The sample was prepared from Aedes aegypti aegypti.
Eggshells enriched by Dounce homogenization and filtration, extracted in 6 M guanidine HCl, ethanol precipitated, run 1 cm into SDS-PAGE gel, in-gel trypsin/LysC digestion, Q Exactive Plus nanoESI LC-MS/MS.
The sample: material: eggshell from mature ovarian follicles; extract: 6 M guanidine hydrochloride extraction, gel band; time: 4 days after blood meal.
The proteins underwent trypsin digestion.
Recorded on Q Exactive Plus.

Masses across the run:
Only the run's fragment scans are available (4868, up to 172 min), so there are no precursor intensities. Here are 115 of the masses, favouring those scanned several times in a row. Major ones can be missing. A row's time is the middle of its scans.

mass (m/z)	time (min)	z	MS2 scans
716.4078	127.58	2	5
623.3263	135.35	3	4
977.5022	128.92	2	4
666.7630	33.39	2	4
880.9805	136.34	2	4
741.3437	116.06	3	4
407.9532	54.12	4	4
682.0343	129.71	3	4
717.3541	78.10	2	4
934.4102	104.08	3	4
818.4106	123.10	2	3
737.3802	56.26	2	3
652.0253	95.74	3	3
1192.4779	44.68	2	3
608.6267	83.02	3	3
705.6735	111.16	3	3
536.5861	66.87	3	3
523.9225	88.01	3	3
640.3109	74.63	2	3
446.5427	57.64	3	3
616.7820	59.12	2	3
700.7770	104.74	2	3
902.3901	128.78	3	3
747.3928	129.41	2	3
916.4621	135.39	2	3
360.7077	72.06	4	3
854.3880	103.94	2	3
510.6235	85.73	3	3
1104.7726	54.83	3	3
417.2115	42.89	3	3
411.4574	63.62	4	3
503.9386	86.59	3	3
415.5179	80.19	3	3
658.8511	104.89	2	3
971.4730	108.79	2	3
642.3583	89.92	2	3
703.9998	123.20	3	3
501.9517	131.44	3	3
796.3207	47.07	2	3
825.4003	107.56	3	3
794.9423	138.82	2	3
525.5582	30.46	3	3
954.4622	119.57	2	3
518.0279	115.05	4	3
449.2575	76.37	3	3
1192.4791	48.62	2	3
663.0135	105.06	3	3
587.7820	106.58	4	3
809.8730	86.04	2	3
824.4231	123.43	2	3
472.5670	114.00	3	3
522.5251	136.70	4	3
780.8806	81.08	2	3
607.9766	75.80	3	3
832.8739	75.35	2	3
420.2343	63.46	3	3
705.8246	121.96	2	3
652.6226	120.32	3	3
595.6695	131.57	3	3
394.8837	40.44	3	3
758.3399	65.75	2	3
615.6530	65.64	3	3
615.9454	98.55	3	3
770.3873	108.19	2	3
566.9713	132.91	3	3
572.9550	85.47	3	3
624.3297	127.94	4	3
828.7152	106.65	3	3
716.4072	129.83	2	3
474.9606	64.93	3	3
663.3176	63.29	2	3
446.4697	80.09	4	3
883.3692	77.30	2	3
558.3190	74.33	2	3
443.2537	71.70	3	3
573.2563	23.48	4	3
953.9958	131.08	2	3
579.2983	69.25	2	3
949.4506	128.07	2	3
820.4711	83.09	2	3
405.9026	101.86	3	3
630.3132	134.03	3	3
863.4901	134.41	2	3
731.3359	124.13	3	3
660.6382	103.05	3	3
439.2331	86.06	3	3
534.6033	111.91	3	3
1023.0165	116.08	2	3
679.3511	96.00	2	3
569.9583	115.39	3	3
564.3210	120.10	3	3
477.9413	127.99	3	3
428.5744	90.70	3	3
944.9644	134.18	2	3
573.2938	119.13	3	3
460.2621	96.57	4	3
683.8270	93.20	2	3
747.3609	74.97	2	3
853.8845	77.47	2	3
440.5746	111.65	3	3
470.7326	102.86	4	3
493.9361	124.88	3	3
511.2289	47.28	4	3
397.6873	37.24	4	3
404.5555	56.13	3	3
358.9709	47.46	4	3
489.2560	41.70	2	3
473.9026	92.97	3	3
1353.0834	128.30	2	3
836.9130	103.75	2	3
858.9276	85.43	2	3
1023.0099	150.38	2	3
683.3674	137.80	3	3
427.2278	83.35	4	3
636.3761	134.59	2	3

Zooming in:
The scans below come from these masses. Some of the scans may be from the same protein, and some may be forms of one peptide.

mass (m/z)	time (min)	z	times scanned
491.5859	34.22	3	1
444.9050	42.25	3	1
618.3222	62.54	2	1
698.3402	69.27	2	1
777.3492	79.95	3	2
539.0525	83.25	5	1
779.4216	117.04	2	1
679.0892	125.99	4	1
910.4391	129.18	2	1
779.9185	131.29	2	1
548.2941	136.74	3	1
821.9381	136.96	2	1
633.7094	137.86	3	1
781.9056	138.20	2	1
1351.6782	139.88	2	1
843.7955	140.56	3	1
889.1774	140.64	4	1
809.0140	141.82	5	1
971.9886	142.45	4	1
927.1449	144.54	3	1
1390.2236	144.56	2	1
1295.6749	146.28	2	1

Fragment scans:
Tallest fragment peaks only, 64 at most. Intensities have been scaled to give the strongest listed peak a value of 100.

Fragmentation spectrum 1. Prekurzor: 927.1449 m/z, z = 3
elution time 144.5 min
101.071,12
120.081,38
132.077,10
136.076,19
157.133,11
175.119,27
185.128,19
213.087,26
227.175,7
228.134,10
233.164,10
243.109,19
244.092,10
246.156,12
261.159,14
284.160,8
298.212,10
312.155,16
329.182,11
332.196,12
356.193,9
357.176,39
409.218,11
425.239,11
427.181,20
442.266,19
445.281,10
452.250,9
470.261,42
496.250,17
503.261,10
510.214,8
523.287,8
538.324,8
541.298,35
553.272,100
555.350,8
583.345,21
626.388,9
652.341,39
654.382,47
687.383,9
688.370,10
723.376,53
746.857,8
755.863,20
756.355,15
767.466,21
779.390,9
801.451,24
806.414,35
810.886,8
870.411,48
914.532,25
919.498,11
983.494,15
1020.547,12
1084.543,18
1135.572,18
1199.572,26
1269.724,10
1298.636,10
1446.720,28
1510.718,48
Identified fragments: 175.119 -> y1 +R | 246.156 -> y2 +A | 409.218 -> y3 +Y | 496.250 -> y4 +S | 553.272 -> y5 +G | 652.341 -> y6 +V | 723.376 -> y7 +A | 870.411 -> y8 +M[+15.9949] | 983.494 -> y9 +L | 1084.543 -> y10 +T | 1199.572 -> y11 +D | 1298.636 -> y12 +V | 1510.718 -> y14 +PD | 755.863 -> y14^2 | 185.128 -> b2 +IA | 357.176 -> b4 +GD | 470.261 -> b5 +L | 583.345 -> b6 +I | 654.382 -> b7 +A | 767.466 -> b8 +L | 914.532 -> b9 +F | 1269.724 -> b12 +LNQ | 806.414 -> y8-64 | 919.498 -> y9-64 | 1020.547 -> y10-64 | 1135.572 -> y11-64 | 1446.720 -> y14-64 | 746.857 -> y14-18^2 | 810.886 -> y15-18^2 | 452.250 -> b5-18 | 157.133 -> a2 | 329.182 -> a4 | 442.266 -> a5 | 555.350 -> a6 | 626.388 -> a7 | 213.087 -> int PD | 227.175 -> int LI | 228.134 -> int LN | 233.164 -> int LF-28 | 243.109 -> int NQ | 244.092 -> int AGD | 261.159 -> int LF | 298.212 -> int LIA | 312.155 -> int PDV | 332.196 -> int ALF | 356.193 -> int LNQ | 427.181 -> int PDVD | 445.281 -> int IALF | 503.261 -> int FLNQ | 101.071 -> imm. Q | 120.081 -> imm. F | 136.076 -> imm. Y
Possible peptides:
- IAGDLIALFLNQPDVDTLM[+15.9949]AVGSYAR [secure]
From: AAEL013498-PA (PPO1, Q16IY9)

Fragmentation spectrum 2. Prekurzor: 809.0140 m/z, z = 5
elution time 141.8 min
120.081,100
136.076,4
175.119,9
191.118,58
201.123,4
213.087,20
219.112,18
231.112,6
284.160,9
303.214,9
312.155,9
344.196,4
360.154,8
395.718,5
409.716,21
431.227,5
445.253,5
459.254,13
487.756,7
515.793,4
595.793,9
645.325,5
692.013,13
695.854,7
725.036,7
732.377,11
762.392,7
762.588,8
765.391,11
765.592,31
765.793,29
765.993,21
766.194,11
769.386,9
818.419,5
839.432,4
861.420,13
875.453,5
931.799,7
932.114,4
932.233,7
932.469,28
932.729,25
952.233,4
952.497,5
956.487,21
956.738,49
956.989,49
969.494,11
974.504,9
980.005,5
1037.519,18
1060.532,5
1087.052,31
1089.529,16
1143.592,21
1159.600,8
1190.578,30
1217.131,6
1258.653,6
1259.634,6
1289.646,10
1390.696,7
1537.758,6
Identified fragments: 175.119 -> y1 +R | 303.214 -> y2 +K | 732.377 -> y5 +NWE | 861.420 -> y6 +E | 974.504 -> y7 +L | 487.756 -> y7^2 | 1089.529 -> y8 +D | 1190.578 -> y9 +T | 595.793 -> y9^2 | 1289.646 -> y10 +V | 645.325 -> y10^2 | 1390.696 -> y11 +T | 695.854 -> y11^2 | 1537.758 -> y12 +F | 769.386 -> y12^2 | 875.453 -> y14^2 +VI | 931.799 -> y23^3 | 969.494 -> y24^3 +L | 765.391 -> y32^5 | 219.112 -> b2 +AF | 956.487 -> y7-18 | 191.118 -> a2 | 201.123 -> int TV | 120.081 -> imm. F | 765.592 -> y32^5 iso1 | 765.793 -> y32^5 iso2 | 765.993 -> y32^5 iso3
Possible peptides:
- AFPPRPQNQVLTDINRVDDDVIFTVTDLENWEKR [probable]
From: AAEL013498-PA (PPO1, Q16IY9)

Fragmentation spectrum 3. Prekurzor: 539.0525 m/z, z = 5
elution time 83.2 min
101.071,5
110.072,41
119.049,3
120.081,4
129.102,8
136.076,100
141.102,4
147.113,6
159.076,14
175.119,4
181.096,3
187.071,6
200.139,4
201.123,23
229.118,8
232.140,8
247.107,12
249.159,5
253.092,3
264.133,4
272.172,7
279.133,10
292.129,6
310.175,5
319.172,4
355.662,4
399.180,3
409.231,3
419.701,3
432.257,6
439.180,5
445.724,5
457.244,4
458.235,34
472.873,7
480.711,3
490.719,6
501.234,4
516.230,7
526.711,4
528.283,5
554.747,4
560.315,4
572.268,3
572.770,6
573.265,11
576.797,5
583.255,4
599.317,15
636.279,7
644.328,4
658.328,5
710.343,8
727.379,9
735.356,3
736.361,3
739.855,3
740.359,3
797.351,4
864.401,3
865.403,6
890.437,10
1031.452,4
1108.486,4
Identified fragments: 175.119 -> y1 +R | 232.140 -> y2 +G | 181.096 -> y3^2 +E | 458.235 -> y4 +P | 573.265 -> y5 +D | 355.662 -> y6^2 +H | 797.351 -> y7 +S | 399.180 -> y7^2 | 480.711 -> y8^2 +Y | 1031.452 -> y9 +A | 516.230 -> y9^2 | 572.770 -> y10^2 +I | 292.129 -> b2 +QY | 526.711 -> b9-18^2 | 583.255 -> b10-18^2 | 101.071 -> a1 | 264.133 -> a2 | 159.076 -> int EG-28 | 187.071 -> int EG | 253.092 -> int HD | 110.072 -> imm. H | 136.076 -> imm. Y
Possible peptides:
- QYYGSYHGNLHNIIAYSHDPEGR [secure]
From: AAEL013498-PA (PPO1, Q16IY9)

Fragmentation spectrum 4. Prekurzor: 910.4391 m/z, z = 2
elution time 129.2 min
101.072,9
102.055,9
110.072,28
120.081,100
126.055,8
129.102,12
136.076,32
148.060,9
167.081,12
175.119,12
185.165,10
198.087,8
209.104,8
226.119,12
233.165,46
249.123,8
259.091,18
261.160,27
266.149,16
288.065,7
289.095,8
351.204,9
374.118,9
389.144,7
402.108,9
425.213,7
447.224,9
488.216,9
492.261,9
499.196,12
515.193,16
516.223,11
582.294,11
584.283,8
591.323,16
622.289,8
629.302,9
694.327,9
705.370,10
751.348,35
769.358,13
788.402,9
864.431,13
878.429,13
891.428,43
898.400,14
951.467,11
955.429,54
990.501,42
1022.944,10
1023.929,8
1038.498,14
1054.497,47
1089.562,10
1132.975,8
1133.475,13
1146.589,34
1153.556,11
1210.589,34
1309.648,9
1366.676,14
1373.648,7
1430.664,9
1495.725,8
Identified fragments: 175.119 -> y1 +R | 622.289 -> y5 | 769.358 -> y6 +F | 898.400 -> y7 +E | 955.429 -> y8 +G | 1054.497 -> y9 +V | 1153.556 -> y10 +V | 1210.589 -> y11 +G | 1373.648 -> y12 +Y | 1430.664 -> y13 +G | 261.160 -> b2 +FL | 447.224 -> b4 +EG | 705.370 -> y6-64 | 751.348 -> y6-18 | 891.428 -> y8-64 | 990.501 -> y9-64 | 1089.562 -> y10-64 | 1146.589 -> y11-64 | 1309.648 -> y12-64 | 1366.676 -> y13-64 | 233.165 -> a2 | 101.072 -> imm. Q | 102.055 -> imm. E | 120.081 -> imm. F | 136.076 -> imm. Y
Possible peptides:
- FLEGYGVVGEFQTAM[+15.9949]R [secure]
From: AAEL013498-PA (PPO1, Q16IY9)

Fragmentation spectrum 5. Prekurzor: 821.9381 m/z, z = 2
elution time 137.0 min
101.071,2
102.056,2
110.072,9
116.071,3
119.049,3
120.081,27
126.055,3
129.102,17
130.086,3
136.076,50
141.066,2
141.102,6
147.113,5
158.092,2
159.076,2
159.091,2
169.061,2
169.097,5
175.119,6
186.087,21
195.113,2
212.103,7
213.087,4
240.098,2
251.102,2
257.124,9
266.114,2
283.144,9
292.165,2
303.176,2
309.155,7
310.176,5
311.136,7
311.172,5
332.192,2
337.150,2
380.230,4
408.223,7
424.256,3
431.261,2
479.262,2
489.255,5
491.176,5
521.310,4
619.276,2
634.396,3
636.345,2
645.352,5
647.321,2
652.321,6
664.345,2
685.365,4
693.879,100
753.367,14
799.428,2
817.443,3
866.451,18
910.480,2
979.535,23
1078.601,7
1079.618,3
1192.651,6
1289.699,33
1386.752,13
Identified fragments: 175.119 -> y1 +R | 303.176 -> y2 +Q | 489.255 -> y3 +W | 652.321 -> y4 +Y | 753.367 -> y5 +T | 866.451 -> y6 +L | 979.535 -> y7 +L | 1078.601 -> y8 +V | 1192.651 -> y9 +N | 1289.699 -> y10 +P | 645.352 -> y10^2 | 1386.752 -> y11 +P | 693.879 -> y11^2 | 186.087 -> b2 +AN | 257.124 -> b3 +A | 664.345 -> b7 | 636.345 -> y10-18^2 | 685.365 -> y11-17^2 | 169.061 -> b2-17 | 240.098 -> b3-17 | 337.150 -> b4-17 | 158.092 -> a2 | 141.102 -> int AP-28 | 169.097 -> int AP | 195.113 -> int PP | 212.103 -> int PN | 309.155 -> int PPN | 311.172 -> int PNV | 408.223 -> int PPNV | 424.256 -> int PNVL | 521.310 -> int PPNVL | 634.396 -> int PPNVLL | 101.071 -> imm. Q | 136.076 -> imm. Y | 159.091 -> imm. W
Possible peptides:
- ANAPPNVLLTYWQR [secure]
From: AAEL013498-PA (PPO1, Q16IY9)

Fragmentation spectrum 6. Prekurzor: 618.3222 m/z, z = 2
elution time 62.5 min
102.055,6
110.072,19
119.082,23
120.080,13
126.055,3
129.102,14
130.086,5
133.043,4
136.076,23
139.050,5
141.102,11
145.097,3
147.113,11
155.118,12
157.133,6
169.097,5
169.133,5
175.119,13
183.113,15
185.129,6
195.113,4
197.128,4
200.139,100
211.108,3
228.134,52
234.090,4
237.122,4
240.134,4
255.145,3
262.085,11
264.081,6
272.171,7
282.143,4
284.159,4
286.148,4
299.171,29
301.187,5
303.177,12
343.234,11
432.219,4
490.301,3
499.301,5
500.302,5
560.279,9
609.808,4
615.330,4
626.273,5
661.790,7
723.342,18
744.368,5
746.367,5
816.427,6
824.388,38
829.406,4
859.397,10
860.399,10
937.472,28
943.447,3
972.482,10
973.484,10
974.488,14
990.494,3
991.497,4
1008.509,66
Identified fragments: 175.119 -> y1 +R | 303.177 -> y2 +Q | 432.219 -> y3 +E | 560.279 -> y4 +Q | 723.342 -> y5 +Y | 824.388 -> y6 +T | 937.472 -> y7 +L | 1008.509 -> y8 +A | 228.134 -> b2 +NI | 299.171 -> b3 +A | 286.148 -> y2-17 | 990.494 -> y8-18 | 211.108 -> b2-17 | 282.143 -> b3-17 | 200.139 -> a2 | 609.808 -> precursor-17^2 | 157.133 -> int IA-28 | 185.129 -> int IA | 102.055 -> imm. E | 136.076 -> imm. Y | 991.497 -> y8-18 iso1
Possible peptides:
- NIALTYQEQR [secure]
From: AAEL013498-PA (PPO1, Q16IY9)

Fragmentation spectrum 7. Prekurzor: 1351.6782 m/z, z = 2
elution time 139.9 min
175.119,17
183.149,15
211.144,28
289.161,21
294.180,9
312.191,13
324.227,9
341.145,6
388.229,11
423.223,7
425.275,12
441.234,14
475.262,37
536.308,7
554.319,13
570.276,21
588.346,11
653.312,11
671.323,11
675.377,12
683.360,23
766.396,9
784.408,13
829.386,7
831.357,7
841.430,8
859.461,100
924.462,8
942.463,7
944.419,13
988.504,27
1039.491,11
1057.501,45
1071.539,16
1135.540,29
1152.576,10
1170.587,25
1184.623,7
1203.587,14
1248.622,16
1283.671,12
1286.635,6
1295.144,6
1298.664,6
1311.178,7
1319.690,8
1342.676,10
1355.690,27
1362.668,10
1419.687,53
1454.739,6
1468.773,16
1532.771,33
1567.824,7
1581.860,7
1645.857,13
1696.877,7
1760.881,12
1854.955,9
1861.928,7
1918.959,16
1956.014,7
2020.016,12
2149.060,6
Identified fragments: 175.119 -> y1 +R | 289.161 -> y2 +N | 388.229 -> y3 +V | 475.262 -> y4 +S | 588.346 -> y5 +L | 675.377 -> y6 +S | 859.461 -> y8 +PS | 988.504 -> y9 +E | 1135.540 -> y10 +M[+15.9949] | 1248.622 -> y11 +I | 1362.668 -> y12 +N | 1419.687 -> y13 +G | 1532.771 -> y14 +L | 1645.857 -> y15 +I | 1760.881 -> y16 +D | 1861.928 -> y17 +T | 1918.959 -> y18 +G | 2020.016 -> y19 +T | 1295.144 -> y24^2 | 211.144 -> b2 +IP | 324.227 -> b3 +L | 425.275 -> b4 +T | 554.319 -> b5 +E | 683.360 -> b6 +E | 784.408 -> b7 +T | 841.430 -> b8 +G | 1057.501 -> b10 +TD | 1170.587 -> b11 +I | 1283.671 -> b12 +L | 1454.739 -> b14 +GN | 1567.824 -> b15 +I | 1071.539 -> y10-64 | 1184.623 -> y11-64 | 1298.664 -> y12-64 | 1355.690 -> y13-64 | 1468.773 -> y14-64 | 1581.860 -> y15-64 | 1696.877 -> y16-64 | 1854.955 -> y18-64 | 1286.635 -> y24-17^2 | 536.308 -> b5-18 | 766.396 -> b7-18 | 924.462 -> b9-18 | 1039.491 -> b10-18 | 1152.576 -> b11-18 | 183.149 -> a2 | 1342.676 -> precursor-18^2 | 294.180 -> int PLT-18 | 312.191 -> int PLT | 441.234 -> int PLTE | 570.276 -> int PLTEE | 671.323 -> int PLTEET
Possible peptides:
- IPLTEETGTDILGNIM[+15.9949]EPSSLSVNR [secure]
From: AAEL013498-PA (PPO1, Q16IY9)

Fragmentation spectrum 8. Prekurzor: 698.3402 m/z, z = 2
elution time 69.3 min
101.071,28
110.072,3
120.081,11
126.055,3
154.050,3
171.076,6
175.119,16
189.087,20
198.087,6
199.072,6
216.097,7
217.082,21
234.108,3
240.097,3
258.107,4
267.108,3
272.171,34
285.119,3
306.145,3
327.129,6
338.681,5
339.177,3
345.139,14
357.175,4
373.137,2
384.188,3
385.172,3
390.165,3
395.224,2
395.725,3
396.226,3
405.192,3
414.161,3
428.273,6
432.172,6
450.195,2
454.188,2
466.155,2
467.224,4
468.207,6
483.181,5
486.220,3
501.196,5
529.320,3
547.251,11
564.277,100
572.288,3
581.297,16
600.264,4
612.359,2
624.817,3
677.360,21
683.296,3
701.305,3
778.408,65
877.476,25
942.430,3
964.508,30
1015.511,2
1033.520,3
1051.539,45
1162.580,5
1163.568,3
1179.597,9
Identified fragments: 175.119 -> y1 +R | 467.224 -> y3 +YE | 564.277 -> y4 +P | 677.360 -> y5 +I | 778.408 -> y6 +T | 877.476 -> y7 +V | 964.508 -> y8 +S | 1051.539 -> y9 +S | 1179.597 -> y10 +Q | 217.082 -> b2 +SE | 345.139 -> b3 +Q | 432.172 -> b4 +S | 450.195 -> y3-17 | 547.251 -> y4-17 | 1162.580 -> y10-17 | 581.297 -> y10-18^2 | 199.072 -> b2-18 | 327.129 -> b3-18 | 414.161 -> b4-18 | 501.196 -> b5-18 | 600.264 -> b6-18 | 701.305 -> b7-18 | 189.087 -> a2 | 198.087 -> int QS-18 | 216.097 -> int QS | 240.097 -> int EQ-18 | 258.107 -> int EQ | 390.165 -> int PYE | 101.071 -> imm. Q
Possible peptides:
- SEQSSVTIPYER [secure]
From: AAEL013498-PA (PPO1, Q16IY9)

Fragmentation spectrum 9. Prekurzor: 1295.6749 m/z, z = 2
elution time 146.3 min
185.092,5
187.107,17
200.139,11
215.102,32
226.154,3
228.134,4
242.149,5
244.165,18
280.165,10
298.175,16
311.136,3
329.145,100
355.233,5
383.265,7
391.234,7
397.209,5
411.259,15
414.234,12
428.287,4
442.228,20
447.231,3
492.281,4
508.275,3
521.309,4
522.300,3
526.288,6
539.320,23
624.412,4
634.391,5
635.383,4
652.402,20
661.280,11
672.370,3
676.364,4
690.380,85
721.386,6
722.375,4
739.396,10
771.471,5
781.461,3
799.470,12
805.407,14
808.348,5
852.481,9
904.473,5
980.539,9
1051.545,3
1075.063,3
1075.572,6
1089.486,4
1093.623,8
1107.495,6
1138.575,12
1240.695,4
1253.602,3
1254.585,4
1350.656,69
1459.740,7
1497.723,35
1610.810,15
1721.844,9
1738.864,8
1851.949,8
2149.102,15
Identified fragments: 244.165 -> y2 +PK | 391.234 -> y3 +F | 492.281 -> y4 +T | 690.380 -> y6 +PT | 805.407 -> y7 +D | 904.473 -> y8 +V | 1051.545 -> y9 +F | 1138.575 -> y10 +S | 1253.602 -> y11 +D | 1350.656 -> y12 +P | 1497.723 -> y13 +F | 1610.810 -> y14 +L | 1738.864 -> y15 +Q | 1851.949 -> y16 +L | 2149.102 -> y19 +PSL | 1075.063 -> y19^2 | 215.102 -> b2 +DV | 329.145 -> b3 +N | 442.228 -> b4 +I | 739.396 -> b7 +PSL | 852.481 -> b8 +L | 980.539 -> b9 +Q | 1093.623 -> b10 +L | 1240.695 -> b11 +F | 226.154 -> y2-18 | 672.370 -> y6-18 | 1721.844 -> y15-17 | 311.136 -> b3-18 | 721.386 -> b7-18 | 722.375 -> b7-17 | 187.107 -> a2 | 414.234 -> a4 | 185.092 -> int PS | 200.139 -> int NI-28 | 228.134 -> int NI | 242.149 -> int LQ | 280.165 -> int IPS-18 | 298.175 -> int IPS | 355.233 -> int LLQ | 411.259 -> int IPSL | 539.320 -> int PSLLQ | 652.402 -> int PSLLQL | 661.280 -> int PDSFVD | 1075.572 -> y19^2 iso1
Possible peptides:
- DVNIPSLLQLFPDSFVDPTTFPK [secure]
From: AAEL013498-PA (PPO1, Q16IY9)

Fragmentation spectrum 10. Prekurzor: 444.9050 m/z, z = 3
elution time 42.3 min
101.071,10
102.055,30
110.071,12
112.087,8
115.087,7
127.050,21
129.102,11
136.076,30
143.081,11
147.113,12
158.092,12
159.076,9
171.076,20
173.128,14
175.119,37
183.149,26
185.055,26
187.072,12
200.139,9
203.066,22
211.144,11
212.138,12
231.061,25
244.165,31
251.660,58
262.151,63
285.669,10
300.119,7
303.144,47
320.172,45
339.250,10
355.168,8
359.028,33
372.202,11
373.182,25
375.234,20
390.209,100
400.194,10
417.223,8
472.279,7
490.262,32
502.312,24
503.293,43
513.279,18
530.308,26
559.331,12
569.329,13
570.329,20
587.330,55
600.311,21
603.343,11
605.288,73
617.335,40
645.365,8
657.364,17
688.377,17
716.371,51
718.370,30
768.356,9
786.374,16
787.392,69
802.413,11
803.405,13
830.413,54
Identified fragments: 175.119 -> y1 +R | 262.151 -> y2 +S | 390.209 -> y3 +Q | 503.293 -> y4 +L | 617.335 -> y5 +N | 803.405 -> y7 +GE | 320.172 -> b2 +YR | 417.223 -> b3 +P | 530.308 -> b4 +I | 587.330 -> b5 +G | 716.371 -> b6 +E | 830.413 -> b7 +N | 158.092 -> y1-17 | 372.202 -> y3-18 | 373.182 -> y3-17 | 600.311 -> y5-17 | 786.374 -> y7-17 | 303.144 -> b2-17 | 400.194 -> b3-17 | 513.279 -> b4-17 | 502.312 -> a4 | 559.331 -> a5 | 688.377 -> a6 | 159.076 -> int GE-28 | 183.149 -> int PI-28 | 187.072 -> int GE | 211.144 -> int PI | 101.071 -> imm. Q | 102.055 -> imm. E | 112.087 -> imm. R-17 | 136.076 -> imm. Y
Possible peptides:
- YRPIGENLQSR [secure]
From: AAEL013498-PA (PPO1, Q16IY9)

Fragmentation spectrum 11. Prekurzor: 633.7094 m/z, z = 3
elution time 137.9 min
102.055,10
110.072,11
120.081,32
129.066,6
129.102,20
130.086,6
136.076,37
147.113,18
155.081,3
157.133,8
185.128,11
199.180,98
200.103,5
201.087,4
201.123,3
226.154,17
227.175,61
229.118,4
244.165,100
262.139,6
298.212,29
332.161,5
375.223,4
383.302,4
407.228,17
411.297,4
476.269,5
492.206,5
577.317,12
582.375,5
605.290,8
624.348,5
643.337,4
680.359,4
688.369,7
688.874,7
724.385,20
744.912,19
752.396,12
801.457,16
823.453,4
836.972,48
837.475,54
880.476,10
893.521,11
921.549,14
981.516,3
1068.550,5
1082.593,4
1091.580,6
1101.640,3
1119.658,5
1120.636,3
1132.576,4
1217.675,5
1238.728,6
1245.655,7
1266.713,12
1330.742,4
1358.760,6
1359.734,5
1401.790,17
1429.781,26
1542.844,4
Identified fragments: 147.113 -> y1 +K | 244.165 -> y2 +P | 407.228 -> y3 +Y | 752.396 -> y6 +PTF | 1091.580 -> y9 +PLE | 624.348 -> y10^2 +R | 688.369 -> y11^2 +Q | 744.912 -> y12^2 +L | 801.457 -> y13^2 +L | 836.972 -> y14^2 +A | 893.521 -> y15^2 +L | 227.175 -> b2 +LL | 298.212 -> b3 +A | 411.297 -> b4 +L | 129.102 -> y1-18 | 130.086 -> y1-17 | 226.154 -> y2-18 | 199.180 -> a2 | 383.302 -> a4 | 157.133 -> int LA-28 | 185.128 -> int LA | 102.055 -> imm. E | 120.081 -> imm. F | 136.076 -> imm. Y | 688.874 -> y11^2 iso1 | 837.475 -> y14^2 iso1
Possible peptides:
- LLALLQRPLEPTFYPK [secure]
From: AAEL013498-PA (PPO1, Q16IY9)

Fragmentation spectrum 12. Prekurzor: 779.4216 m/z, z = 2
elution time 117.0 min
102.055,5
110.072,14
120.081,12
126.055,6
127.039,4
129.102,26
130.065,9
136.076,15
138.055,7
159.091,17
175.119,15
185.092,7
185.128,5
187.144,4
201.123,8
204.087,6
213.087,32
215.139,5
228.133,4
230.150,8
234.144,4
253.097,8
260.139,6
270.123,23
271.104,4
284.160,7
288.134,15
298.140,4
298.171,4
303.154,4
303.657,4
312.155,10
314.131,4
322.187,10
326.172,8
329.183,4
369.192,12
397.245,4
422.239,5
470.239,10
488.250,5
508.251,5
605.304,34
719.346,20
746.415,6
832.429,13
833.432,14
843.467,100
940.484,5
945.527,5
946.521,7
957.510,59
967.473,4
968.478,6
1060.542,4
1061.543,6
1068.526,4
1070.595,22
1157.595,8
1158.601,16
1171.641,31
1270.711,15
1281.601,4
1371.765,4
Identified fragments: 175.119 -> y1 +R | 746.415 -> y7 | 843.467 -> y8 +P | 422.239 -> y8^2 | 957.510 -> y9 +N | 1070.595 -> y10 +L | 1171.641 -> y11 +T | 1270.711 -> y12 +V | 1371.765 -> y13 +T | 288.134 -> b2 +WT | 488.250 -> b4 +VT | 940.484 -> y9-17 | 270.123 -> b2-18 | 369.192 -> b3-18 | 470.239 -> b4-18 | 260.139 -> a2 | 187.144 -> int TL-28 | 201.123 -> int TV | 215.139 -> int TL | 228.133 -> int LN | 329.183 -> int TLN | 159.091 -> imm. W
Possible peptides:
- WTVTLNPGTNSIVR [secure]
From: AAEL013498-PA (PPO1, Q16IY9)

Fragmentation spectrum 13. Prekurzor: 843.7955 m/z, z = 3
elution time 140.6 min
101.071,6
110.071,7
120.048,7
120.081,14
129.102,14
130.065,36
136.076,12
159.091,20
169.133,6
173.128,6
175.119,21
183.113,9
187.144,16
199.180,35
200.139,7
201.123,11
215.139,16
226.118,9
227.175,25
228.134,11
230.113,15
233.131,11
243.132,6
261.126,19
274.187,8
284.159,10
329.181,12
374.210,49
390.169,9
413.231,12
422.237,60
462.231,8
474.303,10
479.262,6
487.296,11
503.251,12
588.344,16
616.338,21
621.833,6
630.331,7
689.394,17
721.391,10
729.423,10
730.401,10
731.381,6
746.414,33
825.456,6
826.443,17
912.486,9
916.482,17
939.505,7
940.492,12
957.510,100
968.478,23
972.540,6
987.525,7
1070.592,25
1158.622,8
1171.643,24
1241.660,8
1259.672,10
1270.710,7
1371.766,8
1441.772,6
Compared with scan 12, this peptide measures about 971.54 Da heavier. The peaks in common include that scan's y1, y7, y8^2, y9, y10, y11, y12 and y13. Shifted by that mass: that scan's b2 to 1259.672 (b10 here).
Identified fragments: 175.119 -> y1 +R | 274.187 -> y2 +V | 474.303 -> y4 +SI | 588.344 -> y5 +N | 689.394 -> y6 +T | 746.414 -> y7 +G | 422.237 -> y8^2 +P | 957.510 -> y9 +N | 479.262 -> y9^2 | 1070.592 -> y10 +L | 1171.643 -> y11 +T | 1270.710 -> y12 +V | 1371.766 -> y13 +T | 227.175 -> b2 +IL | 374.210 -> b3 +M[+15.9949] | 487.296 -> b4 +I | 616.338 -> b5 +E | 729.423 -> b6 +L | 972.540 -> b8 +DK | 1158.622 -> b9 +W | 1259.672 -> b10 +T | 730.401 -> b12^2 +VT | 825.456 -> y8-18 | 413.231 -> y8-18^2 | 939.505 -> y9-18 | 940.492 -> y9-17 | 826.443 -> b7-18 | 1241.660 -> b10-18 | 1441.772 -> b12-18 | 721.391 -> b12-18^2 | 912.486 -> b16-17^2 | 199.180 -> a2 | 173.128 -> int TV-28 | 183.113 -> int TV-18 | 187.144 -> int TL-28 | 200.139 -> int LN-28 | 201.123 -> int TV | 215.139 -> int TL | 228.134 -> int LN | 233.131 -> int LM[+15.9949]-28 | 243.132 -> int IE | 261.126 -> int LM[+15.9949] | 329.181 -> int TLN | 390.169 -> int M[+15.9949]IE | 503.251 -> int LM[+15.9949]IE | 159.091 -> imm. W
Possible peptides:
- ILM[+15.9949]IELDKWTVTLNPGTNSIVR [secure]
From: AAEL013498-PA (PPO1, Q16IY9)

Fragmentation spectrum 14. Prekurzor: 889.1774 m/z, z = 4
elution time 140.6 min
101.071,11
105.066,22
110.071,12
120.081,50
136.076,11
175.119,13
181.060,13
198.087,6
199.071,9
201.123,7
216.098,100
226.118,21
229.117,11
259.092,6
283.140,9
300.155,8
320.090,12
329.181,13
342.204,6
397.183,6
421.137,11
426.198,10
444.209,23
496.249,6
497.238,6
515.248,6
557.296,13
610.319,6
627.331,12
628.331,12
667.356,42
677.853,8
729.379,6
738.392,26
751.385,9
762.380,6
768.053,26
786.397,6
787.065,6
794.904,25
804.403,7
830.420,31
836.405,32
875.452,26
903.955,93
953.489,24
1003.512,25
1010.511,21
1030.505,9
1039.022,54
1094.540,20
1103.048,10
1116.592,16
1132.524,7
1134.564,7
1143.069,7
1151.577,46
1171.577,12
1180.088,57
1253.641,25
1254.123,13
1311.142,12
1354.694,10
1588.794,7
Identified fragments: 175.119 -> y1 +R | 667.356 -> y5 | 738.392 -> y6 +A | 875.452 -> y7 +H | 1003.512 -> y8 +Q | 1116.592 -> y9 +L | 1253.641 -> y10 +H | 627.331 -> y10^2 | 1354.694 -> y11 +T | 677.853 -> y11^2 | 751.385 -> y12^2 +F | 1588.794 -> y13 +S | 794.904 -> y13^2 | 830.420 -> y14^2 +A | 903.955 -> y15^2 +F | 953.489 -> y16^2 +V | 1010.511 -> y17^2 +N | 1039.022 -> y18^2 +G | 1103.048 -> y19^2 +Q | 1151.577 -> y20^2 +P | 768.053 -> y20^3 | 1180.088 -> y21^2 +G | 787.065 -> y21^3 | 1311.142 -> y23^2 +DF | 216.098 -> b2 +SQ | 329.181 -> b3 +I | 444.209 -> b4 +D | 557.296 -> b5 +L | 628.331 -> b6 +A | 729.379 -> b7 +T | 786.397 -> b8 +G | 1030.505 -> y18-17^2 | 1094.540 -> y19-17^2 | 1143.069 -> y20-17^2 | 1171.577 -> y21-17^2 | 198.087 -> b2-18 | 199.071 -> b2-17 | 426.198 -> b4-18 | 610.319 -> b6-18 | 201.123 -> int ID-28 | 226.118 -> int PQ | 229.117 -> int ID | 283.140 -> int GPQ | 300.155 -> int DLA | 320.090 -> int GM[+15.9949]D | 342.204 -> int IDL | 397.183 -> int PQGN | 421.137 -> int TGM[+15.9949]D | 496.249 -> int PQGNV | 101.071 -> imm. Q | 110.071 -> imm. H | 120.081 -> imm. F
Possible peptides:
- SQIDLATGM[+15.9949]DFGPQGNVFASFTHLQHAPFTFR [secure]
From: AAEL013498-PA (PPO1, Q16IY9)

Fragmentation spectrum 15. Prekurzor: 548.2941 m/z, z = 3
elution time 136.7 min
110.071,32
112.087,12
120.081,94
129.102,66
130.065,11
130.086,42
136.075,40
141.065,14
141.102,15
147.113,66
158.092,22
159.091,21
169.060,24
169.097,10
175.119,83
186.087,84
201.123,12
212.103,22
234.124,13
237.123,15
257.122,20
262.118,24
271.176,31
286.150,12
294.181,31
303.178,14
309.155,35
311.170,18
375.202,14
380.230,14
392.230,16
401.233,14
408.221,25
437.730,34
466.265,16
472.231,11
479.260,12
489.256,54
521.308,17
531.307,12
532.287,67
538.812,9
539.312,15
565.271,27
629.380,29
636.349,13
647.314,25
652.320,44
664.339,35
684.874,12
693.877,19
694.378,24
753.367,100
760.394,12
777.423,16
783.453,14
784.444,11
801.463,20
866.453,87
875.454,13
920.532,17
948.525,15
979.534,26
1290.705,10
Same neutral mass as scan 5, at another charge and at about the same time. Shared peaks include scan 5's y1, y2, y3, y4, y5, y6, y7 and y11^2.
Identified fragments: 175.119 -> y1 +R | 303.178 -> y2 +Q | 489.256 -> y3 +W | 652.320 -> y4 +Y | 753.367 -> y5 +T | 866.453 -> y6 +L | 979.534 -> y7 +L | 693.877 -> y11^2 | 186.087 -> b2 +AN | 257.122 -> b3 +A | 565.271 -> b6 +PPN | 664.339 -> b7 +V | 777.423 -> b8 +L | 286.150 -> y2-17 | 472.231 -> y3-17 | 636.349 -> y10-18^2 | 684.874 -> y11-18^2 | 169.060 -> b2-17 | 647.314 -> b7-17 | 760.394 -> b8-17 | 158.092 -> a2 | 141.102 -> int AP-28 | 169.097 -> int AP | 212.103 -> int PN | 309.155 -> int PPN | 311.170 -> int PNV | 408.221 -> int PPNV | 521.308 -> int PPNVL | 112.087 -> imm. R-17 | 136.075 -> imm. Y | 159.091 -> imm. W | 694.378 -> y11^2 iso1
Possible peptides:
- ANAPPNVLLTYWQR [secure]
From: AAEL013498-PA (PPO1, Q16IY9)

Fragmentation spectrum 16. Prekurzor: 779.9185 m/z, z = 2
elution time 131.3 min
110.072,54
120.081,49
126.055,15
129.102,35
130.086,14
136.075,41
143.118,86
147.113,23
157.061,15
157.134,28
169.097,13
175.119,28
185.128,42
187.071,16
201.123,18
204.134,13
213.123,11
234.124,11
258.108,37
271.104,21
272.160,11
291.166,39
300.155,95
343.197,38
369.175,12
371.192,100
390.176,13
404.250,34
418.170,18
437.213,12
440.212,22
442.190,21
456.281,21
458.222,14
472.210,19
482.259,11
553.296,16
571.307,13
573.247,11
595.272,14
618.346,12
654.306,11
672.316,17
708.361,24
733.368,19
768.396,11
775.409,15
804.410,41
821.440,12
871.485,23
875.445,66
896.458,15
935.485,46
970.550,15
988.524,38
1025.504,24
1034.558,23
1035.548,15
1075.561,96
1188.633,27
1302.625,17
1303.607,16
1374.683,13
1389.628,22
Identified fragments: 147.113 -> y1 +K | 204.134 -> y2 +G | 291.166 -> y3 +S | 404.250 -> y4 +I | 618.346 -> y6 +DV | 733.368 -> y7 +D | 804.410 -> y8 +A | 875.445 -> y9 +A | 988.524 -> y10 +L | 1075.561 -> y11 +S | 185.128 -> b2 +IA | 300.155 -> b3 +D | 371.192 -> b4 +A | 571.307 -> b6 +IS | 129.102 -> y1-18 | 130.086 -> y1-17 | 553.296 -> b6-18 | 157.134 -> a2 | 272.160 -> a3 | 343.197 -> a4 | 187.071 -> int AD | 201.123 -> int IS | 258.108 -> int ADA
Possible peptides:
- IADAISLAADDVISGK [secure]
From: fumarate hydratase (AaeL_AAEL008167, A0A1S4FIP0)

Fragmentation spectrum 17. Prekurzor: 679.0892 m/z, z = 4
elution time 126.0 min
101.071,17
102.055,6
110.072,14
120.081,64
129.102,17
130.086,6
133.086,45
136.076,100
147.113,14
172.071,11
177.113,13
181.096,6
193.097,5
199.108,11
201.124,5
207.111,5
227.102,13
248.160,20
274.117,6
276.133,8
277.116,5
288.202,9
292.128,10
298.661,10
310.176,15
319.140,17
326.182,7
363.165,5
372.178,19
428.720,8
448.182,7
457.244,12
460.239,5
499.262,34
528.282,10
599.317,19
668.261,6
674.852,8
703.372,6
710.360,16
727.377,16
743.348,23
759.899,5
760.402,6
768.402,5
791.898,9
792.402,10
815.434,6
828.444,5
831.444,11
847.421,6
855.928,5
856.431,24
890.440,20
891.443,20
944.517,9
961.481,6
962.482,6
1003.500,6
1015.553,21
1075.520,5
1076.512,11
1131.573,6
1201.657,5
Identified fragments: 147.113 -> y1 +K | 248.160 -> y2 +T | 460.239 -> y4 +PD | 703.372 -> y6 +SR | 944.517 -> y8 +IQ | 1015.553 -> y9 +A | 1201.657 -> y11 +SV | 674.852 -> y12^2 +M[+15.9949] | 710.360 -> y13^2 +A | 791.898 -> y14^2 +Y | 855.928 -> y15^2 +Q | 499.262 -> b4 | 298.661 -> b5^2 +P | 743.348 -> b6 +M[+15.9949] | 372.178 -> b6^2 | 856.431 -> b7 +L | 428.720 -> b7^2 | 1003.500 -> b8 +F | 129.102 -> y1-18 | 130.086 -> y1-17 | 599.317 -> y5-17 | 759.899 -> y14-64^2 | 847.421 -> y15-17^2 | 828.444 -> a7 | 276.133 -> int FQ | 292.128 -> int QY | 363.165 -> int QYA | 101.071 -> imm. Q | 120.081 -> imm. F | 136.076 -> imm. Y | 760.402 -> y14-64^2 iso1 | 792.402 -> y14^2 iso1
Possible peptides:
- DRLNPM[+15.9949]LFQYAM[+15.9949]SVAIQSRPDTK [secure]
From: AAEL013498-PA (PPO1, Q16IY9)
Likely also present: NGFEYGYQNAYQAAFYK (3+), giving 172.071 -> b2 | 310.176 -> y2 | 319.140 -> b3 | 448.182 -> b4 | 457.244 -> y3 | 528.282 -> y4 | 727.377 -> y6 | 890.440 -> y7 | 961.481 -> y8 | 1075.520 -> y9

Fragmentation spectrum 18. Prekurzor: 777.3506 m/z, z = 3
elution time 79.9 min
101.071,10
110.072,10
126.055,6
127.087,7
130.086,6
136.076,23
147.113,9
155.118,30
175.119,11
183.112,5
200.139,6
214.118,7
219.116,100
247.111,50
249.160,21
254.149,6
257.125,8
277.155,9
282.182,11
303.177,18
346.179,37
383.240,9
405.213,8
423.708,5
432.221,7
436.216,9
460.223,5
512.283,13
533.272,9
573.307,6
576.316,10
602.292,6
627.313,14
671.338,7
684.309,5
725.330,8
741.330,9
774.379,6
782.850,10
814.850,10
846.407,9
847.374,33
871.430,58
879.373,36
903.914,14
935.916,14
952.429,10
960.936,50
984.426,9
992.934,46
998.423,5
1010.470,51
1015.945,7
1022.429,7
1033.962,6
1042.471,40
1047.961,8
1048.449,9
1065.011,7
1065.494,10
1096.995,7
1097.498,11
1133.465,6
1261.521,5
Identified fragments: 175.119 -> y1 +R | 303.177 -> y2 +Q | 432.221 -> y3 +E | 846.407 -> y6 +REE | 423.708 -> y6^2 | 684.309 -> y11^2 | 741.330 -> y12^2 +N | 814.850 -> y13^2 +M[+15.9949] | 879.373 -> y14^2 +E | 935.916 -> y15^2 +I | 992.934 -> y16^2 +N | 1042.471 -> y17^2 +V | 247.111 -> b2 +M[+15.9949]V | 346.179 -> b3 +V | 460.223 -> b4 +N | 573.307 -> b5 +I | 782.850 -> y13-64^2 | 847.374 -> y14-64^2 | 903.914 -> y15-64^2 | 960.936 -> y16-64^2 | 984.426 -> y16-17^2 | 1010.470 -> y17-64^2 | 1033.962 -> y17-17^2 | 183.112 -> b2-64 | 282.182 -> b3-64 | 219.116 -> a2 | 214.118 -> int VN | 101.071 -> imm. Q
Possible peptides:
- M[+15.9949]VVNIEM[+15.9949]NFTASDREEEQR [secure]
From: AAEL013498-PA (PPO1, Q16IY9)

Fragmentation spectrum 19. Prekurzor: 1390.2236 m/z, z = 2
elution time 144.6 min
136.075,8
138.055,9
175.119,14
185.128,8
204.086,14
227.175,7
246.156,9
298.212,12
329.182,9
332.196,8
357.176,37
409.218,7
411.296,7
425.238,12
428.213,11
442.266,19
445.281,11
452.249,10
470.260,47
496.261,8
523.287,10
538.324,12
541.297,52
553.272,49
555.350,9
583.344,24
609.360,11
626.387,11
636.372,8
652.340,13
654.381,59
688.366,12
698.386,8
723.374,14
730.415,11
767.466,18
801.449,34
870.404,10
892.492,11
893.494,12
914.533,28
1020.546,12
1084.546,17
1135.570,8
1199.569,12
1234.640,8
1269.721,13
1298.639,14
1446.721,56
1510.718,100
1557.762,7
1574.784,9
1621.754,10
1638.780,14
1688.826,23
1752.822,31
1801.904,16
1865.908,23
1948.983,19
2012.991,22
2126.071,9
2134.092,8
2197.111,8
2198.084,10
Same neutral mass as scan 1, in a different charge state and at about the same time. Recurring here: that scan's y3, y5, y6, y7, y10, y11, y12 and y14.
Identified fragments: 175.119 -> y1 +R | 246.156 -> y2 +A | 409.218 -> y3 +Y | 553.272 -> y5 +GS | 652.340 -> y6 +V | 723.374 -> y7 +A | 1084.546 -> y10 +TLM[+15.9949] | 1199.569 -> y11 +D | 1298.639 -> y12 +V | 1510.718 -> y14 +PD | 1638.780 -> y15 +Q | 1752.822 -> y16 +N | 1865.908 -> y17 +L | 2126.071 -> y19 +LF | 2197.111 -> y20 +A | 185.128 -> b2 +IA | 357.176 -> b4 +GD | 470.260 -> b5 +L | 583.344 -> b6 +I | 654.381 -> b7 +A | 767.466 -> b8 +L | 914.533 -> b9 +F | 1269.721 -> b12 +LNQ | 1020.546 -> y10-64 | 1135.570 -> y11-64 | 1234.640 -> y12-64 | 1446.721 -> y14-64 | 1574.784 -> y15-64 | 1621.754 -> y15-17 | 1688.826 -> y16-64 | 1801.904 -> y17-64 | 1948.983 -> y18-64 | 452.249 -> b5-18 | 636.372 -> b7-18 | 329.182 -> a4 | 442.266 -> a5 | 555.350 -> a6 | 626.387 -> a7 | 227.175 -> int LI | 298.212 -> int LIA | 332.196 -> int ALF | 411.296 -> int LIAL | 445.281 -> int IALF | 136.075 -> imm. Y
Possible peptides:
- IAGDLIALFLNQPDVDTLM[+15.9949]AVGSYAR [secure]
From: AAEL013498-PA (PPO1, Q16IY9)

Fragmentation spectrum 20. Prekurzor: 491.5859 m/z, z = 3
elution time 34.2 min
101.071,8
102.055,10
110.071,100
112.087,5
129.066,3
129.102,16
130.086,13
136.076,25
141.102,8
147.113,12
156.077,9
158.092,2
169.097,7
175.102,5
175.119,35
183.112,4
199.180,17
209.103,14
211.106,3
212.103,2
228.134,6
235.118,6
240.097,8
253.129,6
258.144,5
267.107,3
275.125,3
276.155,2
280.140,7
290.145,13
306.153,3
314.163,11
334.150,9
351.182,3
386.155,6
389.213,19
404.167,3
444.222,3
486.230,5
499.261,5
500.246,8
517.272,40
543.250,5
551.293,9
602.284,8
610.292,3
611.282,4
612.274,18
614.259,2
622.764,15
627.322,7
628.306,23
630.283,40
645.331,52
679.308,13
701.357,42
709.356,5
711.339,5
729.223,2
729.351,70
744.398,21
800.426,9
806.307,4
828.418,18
Identified fragments: 175.119 -> y1 +R | 290.145 -> y2 +D | 389.213 -> y3 +V | 517.272 -> y4 +Q | 645.331 -> y5 +Q | 744.398 -> y6 +V | 701.357 -> y12^2 | 486.230 -> b4 | 543.250 -> b5 +G | 630.283 -> b6 +S | 729.351 -> b7 +V | 828.418 -> b8 +V | 158.092 -> y1-17 | 499.261 -> y4-18 | 500.246 -> y4-17 | 627.322 -> y5-18 | 628.306 -> y5-17 | 314.163 -> y5-18^2 | 612.274 -> b6-18 | 711.339 -> b7-18 | 602.284 -> a6 | 800.426 -> a8 | 228.134 -> int VQ | 101.071 -> imm. Q | 102.055 -> imm. E | 112.087 -> imm. R-17
Possible peptides:
- AREEGSVVQQVDR [secure]
From: AAEL013498-PA (PPO1, Q16IY9)

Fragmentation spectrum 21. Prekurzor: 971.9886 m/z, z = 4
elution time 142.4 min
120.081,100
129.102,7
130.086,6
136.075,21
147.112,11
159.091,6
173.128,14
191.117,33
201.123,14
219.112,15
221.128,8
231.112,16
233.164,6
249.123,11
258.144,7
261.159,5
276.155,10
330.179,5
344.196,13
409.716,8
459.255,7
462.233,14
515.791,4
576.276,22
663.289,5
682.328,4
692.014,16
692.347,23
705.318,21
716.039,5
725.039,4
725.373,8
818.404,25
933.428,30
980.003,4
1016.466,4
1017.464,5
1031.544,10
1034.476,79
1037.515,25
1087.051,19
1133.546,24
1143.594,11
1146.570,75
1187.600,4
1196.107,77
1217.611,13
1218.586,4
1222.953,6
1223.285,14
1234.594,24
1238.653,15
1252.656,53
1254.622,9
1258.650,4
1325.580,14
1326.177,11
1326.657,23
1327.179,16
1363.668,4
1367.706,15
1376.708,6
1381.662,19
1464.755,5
Relative to scan 2, the neutral mass is about 156.11 Da lighter. Recurring here: that scan's b2. Moved by the same mass: scan 2's y5 to 576.276 (y4 here), y6 to 705.318 (y5 here), y7 to 818.404 (y6 here), y8 to 933.428 (y7 here), y9 to 1034.476 (y8 here).
Identified fragments: 147.112 -> y1 +K | 276.155 -> y2 +E | 462.233 -> y3 +W | 576.276 -> y4 +N | 705.318 -> y5 +E | 818.404 -> y6 +L | 933.428 -> y7 +D | 1034.476 -> y8 +T | 1133.546 -> y9 +V | 1234.594 -> y10 +T | 1381.662 -> y11 +F | 1222.953 -> y31^3 | 219.112 -> b2 +AF | 1464.755 -> b13 | 1031.544 -> b18^2 | 1146.570 -> b20^2 +DD | 1196.107 -> b21^2 +V | 1252.656 -> b22^2 +I | 1326.177 -> b23^2 +F | 1376.708 -> b24^2 +T | 129.102 -> y1-18 | 130.086 -> y1-17 | 258.144 -> y2-18 | 1016.466 -> y8-18 | 682.328 -> y11-18^2 | 1187.600 -> b21-17^2 | 1367.706 -> b24-18^2 | 191.117 -> a2 | 173.128 -> int TV-28 | 201.123 -> int TV | 221.128 -> int FT-28 | 231.112 -> int FT-18 | 233.164 -> int IF-28 | 249.123 -> int FT | 261.159 -> int IF | 120.081 -> imm. F | 159.091 -> imm. W | 1017.464 -> y8-18 iso1 | 1223.285 -> y31^3 iso1
Possible peptides:
- AFPPRPQNQVLTDINRVDDDVIFTVTDLENWEK [secure]
From: AAEL013498-PA (PPO1, Q16IY9)

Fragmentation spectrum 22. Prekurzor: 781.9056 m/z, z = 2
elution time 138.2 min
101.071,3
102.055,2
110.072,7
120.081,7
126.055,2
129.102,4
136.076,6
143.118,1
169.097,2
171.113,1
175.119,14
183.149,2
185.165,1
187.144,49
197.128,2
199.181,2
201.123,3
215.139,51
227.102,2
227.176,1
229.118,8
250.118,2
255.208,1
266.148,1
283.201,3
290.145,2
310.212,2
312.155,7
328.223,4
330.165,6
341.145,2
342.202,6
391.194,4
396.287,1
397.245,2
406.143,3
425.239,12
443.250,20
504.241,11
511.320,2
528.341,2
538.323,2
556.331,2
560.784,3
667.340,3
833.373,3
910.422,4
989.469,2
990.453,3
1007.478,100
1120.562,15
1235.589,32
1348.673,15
Identified fragments: 175.119 -> y1 +R | 290.145 -> y2 +D | 391.194 -> y3 +T | 667.340 -> y5 +YL | 910.422 -> y7 +EN | 1007.478 -> y8 +P | 504.241 -> y8^2 | 1120.562 -> y9 +L | 560.784 -> y9^2 | 1235.589 -> y10 +D | 1348.673 -> y11 +I | 215.139 -> b2 +TL | 328.223 -> b3 +I | 443.250 -> b4 +D | 556.331 -> b5 +L | 989.469 -> y8-18 | 990.453 -> y8-17 | 197.128 -> b2-18 | 310.212 -> b3-18 | 425.239 -> b4-18 | 538.323 -> b5-18 | 187.144 -> a2 | 528.341 -> a5 | 199.181 -> int LI-28 | 201.123 -> int ID-28 | 227.102 -> int PE | 227.176 -> int LI | 229.118 -> int ID | 312.155 -> int LTD-18 | 330.165 -> int LTD | 341.145 -> int PEN | 342.202 -> int LID | 102.055 -> imm. E | 136.076 -> imm. Y
Possible peptides:
- TLIDLPENYLTDR [secure]
From: AAEL013498-PA (PPO1, Q16IY9)

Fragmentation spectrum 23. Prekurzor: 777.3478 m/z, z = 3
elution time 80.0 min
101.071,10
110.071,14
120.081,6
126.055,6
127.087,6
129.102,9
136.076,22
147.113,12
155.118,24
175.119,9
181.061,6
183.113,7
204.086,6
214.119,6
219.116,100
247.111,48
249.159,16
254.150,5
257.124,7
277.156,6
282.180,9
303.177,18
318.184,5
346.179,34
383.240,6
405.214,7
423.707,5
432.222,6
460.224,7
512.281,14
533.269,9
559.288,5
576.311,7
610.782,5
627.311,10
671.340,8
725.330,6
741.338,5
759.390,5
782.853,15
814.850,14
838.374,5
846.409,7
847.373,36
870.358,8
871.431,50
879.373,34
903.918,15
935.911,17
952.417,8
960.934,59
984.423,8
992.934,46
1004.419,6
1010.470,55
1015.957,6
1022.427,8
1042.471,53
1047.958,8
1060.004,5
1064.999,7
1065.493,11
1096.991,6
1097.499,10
The same precursor as scan 18 and at about the same time. Recurring here: that scan's y6, y6^2, y12^2, y13^2, y14^2, y15^2, y16^2 and y17^2.
Identified fragments: 175.119 -> y1 +R | 303.177 -> y2 +Q | 432.222 -> y3 +E | 846.409 -> y6 +REE | 423.707 -> y6^2 | 610.782 -> y10^2 | 741.338 -> y12^2 +NF | 814.850 -> y13^2 +M[+15.9949] | 879.373 -> y14^2 +E | 935.911 -> y15^2 +I | 992.934 -> y16^2 +N | 1042.471 -> y17^2 +V | 247.111 -> b2 +M[+15.9949]V | 346.179 -> b3 +V | 460.224 -> b4 +N | 782.853 -> y13-64^2 | 847.373 -> y14-64^2 | 870.358 -> y14-18^2 | 903.918 -> y15-64^2 | 960.934 -> y16-64^2 | 984.423 -> y16-17^2 | 1010.470 -> y17-64^2 | 183.113 -> b2-64 | 282.180 -> b3-64 | 219.116 -> a2 | 318.184 -> a3 | 214.119 -> int VN | 101.071 -> imm. Q | 120.081 -> imm. F
Possible peptides:
- M[+15.9949]VVNIEM[+15.9949]NFTASDREEEQR [secure]
From: AAEL013498-PA (PPO1, Q16IY9)

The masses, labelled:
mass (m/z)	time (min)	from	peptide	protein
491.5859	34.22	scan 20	AREEGSVVQQVDR	PPO1
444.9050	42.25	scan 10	YRPIGENLQSR	PPO1
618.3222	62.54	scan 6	NIALTYQEQR	PPO1
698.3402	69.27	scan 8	SEQSSVTIPYER	PPO1
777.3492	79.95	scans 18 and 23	M[+15.9949]VVNIEM[+15.9949]NFTASDREEEQR	PPO1
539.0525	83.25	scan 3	QYYGSYHGNLHNIIAYSHDPEGR	PPO1
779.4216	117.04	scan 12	WTVTLNPGTNSIVR	PPO1
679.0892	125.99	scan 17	DRLNPM[+15.9949]LFQYAM[+15.9949]SVAIQSRPDTK	PPO1
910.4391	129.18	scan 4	FLEGYGVVGEFQTAM[+15.9949]R	PPO1
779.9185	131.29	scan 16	IADAISLAADDVISGK	fumarate hydratase (A0A1S4FIP0)
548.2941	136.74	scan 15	ANAPPNVLLTYWQR	PPO1
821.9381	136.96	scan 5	ANAPPNVLLTYWQR	PPO1
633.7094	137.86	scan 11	LLALLQRPLEPTFYPK	PPO1
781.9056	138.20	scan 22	TLIDLPENYLTDR	PPO1
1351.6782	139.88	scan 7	IPLTEETGTDILGNIM[+15.9949]EPSSLSVNR	PPO1
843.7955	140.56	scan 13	ILM[+15.9949]IELDKWTVTLNPGTNSIVR	PPO1
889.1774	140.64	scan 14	SQIDLATGM[+15.9949]DFGPQGNVFASFTHLQHAPFTFR	PPO1
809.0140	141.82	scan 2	AFPPRPQNQVLTDINRVDDDVIFTVTDLENWEKR	PPO1
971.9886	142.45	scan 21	AFPPRPQNQVLTDINRVDDDVIFTVTDLENWEK	PPO1
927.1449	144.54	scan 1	IAGDLIALFLNQPDVDTLM[+15.9949]AVGSYAR	PPO1
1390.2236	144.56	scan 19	IAGDLIALFLNQPDVDTLM[+15.9949]AVGSYAR	PPO1
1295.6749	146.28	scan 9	DVNIPSLLQLFPDSFVDPTTFPK	PPO1

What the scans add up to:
- Scans 1, 2, 3, 4, 5, 6, 7, 8, 9, 10, 11, 12, 13, 14, 15, 17, 18, 19, 20, 21, 22 and 23: 19 peptides of AAEL013498-PA (PPO1, Q16IY9). These scans cover residues 8-23, 28-51, 92-195, 283-316, 334-397, 444-489, 515-546 and 548-559 of its 684 residues.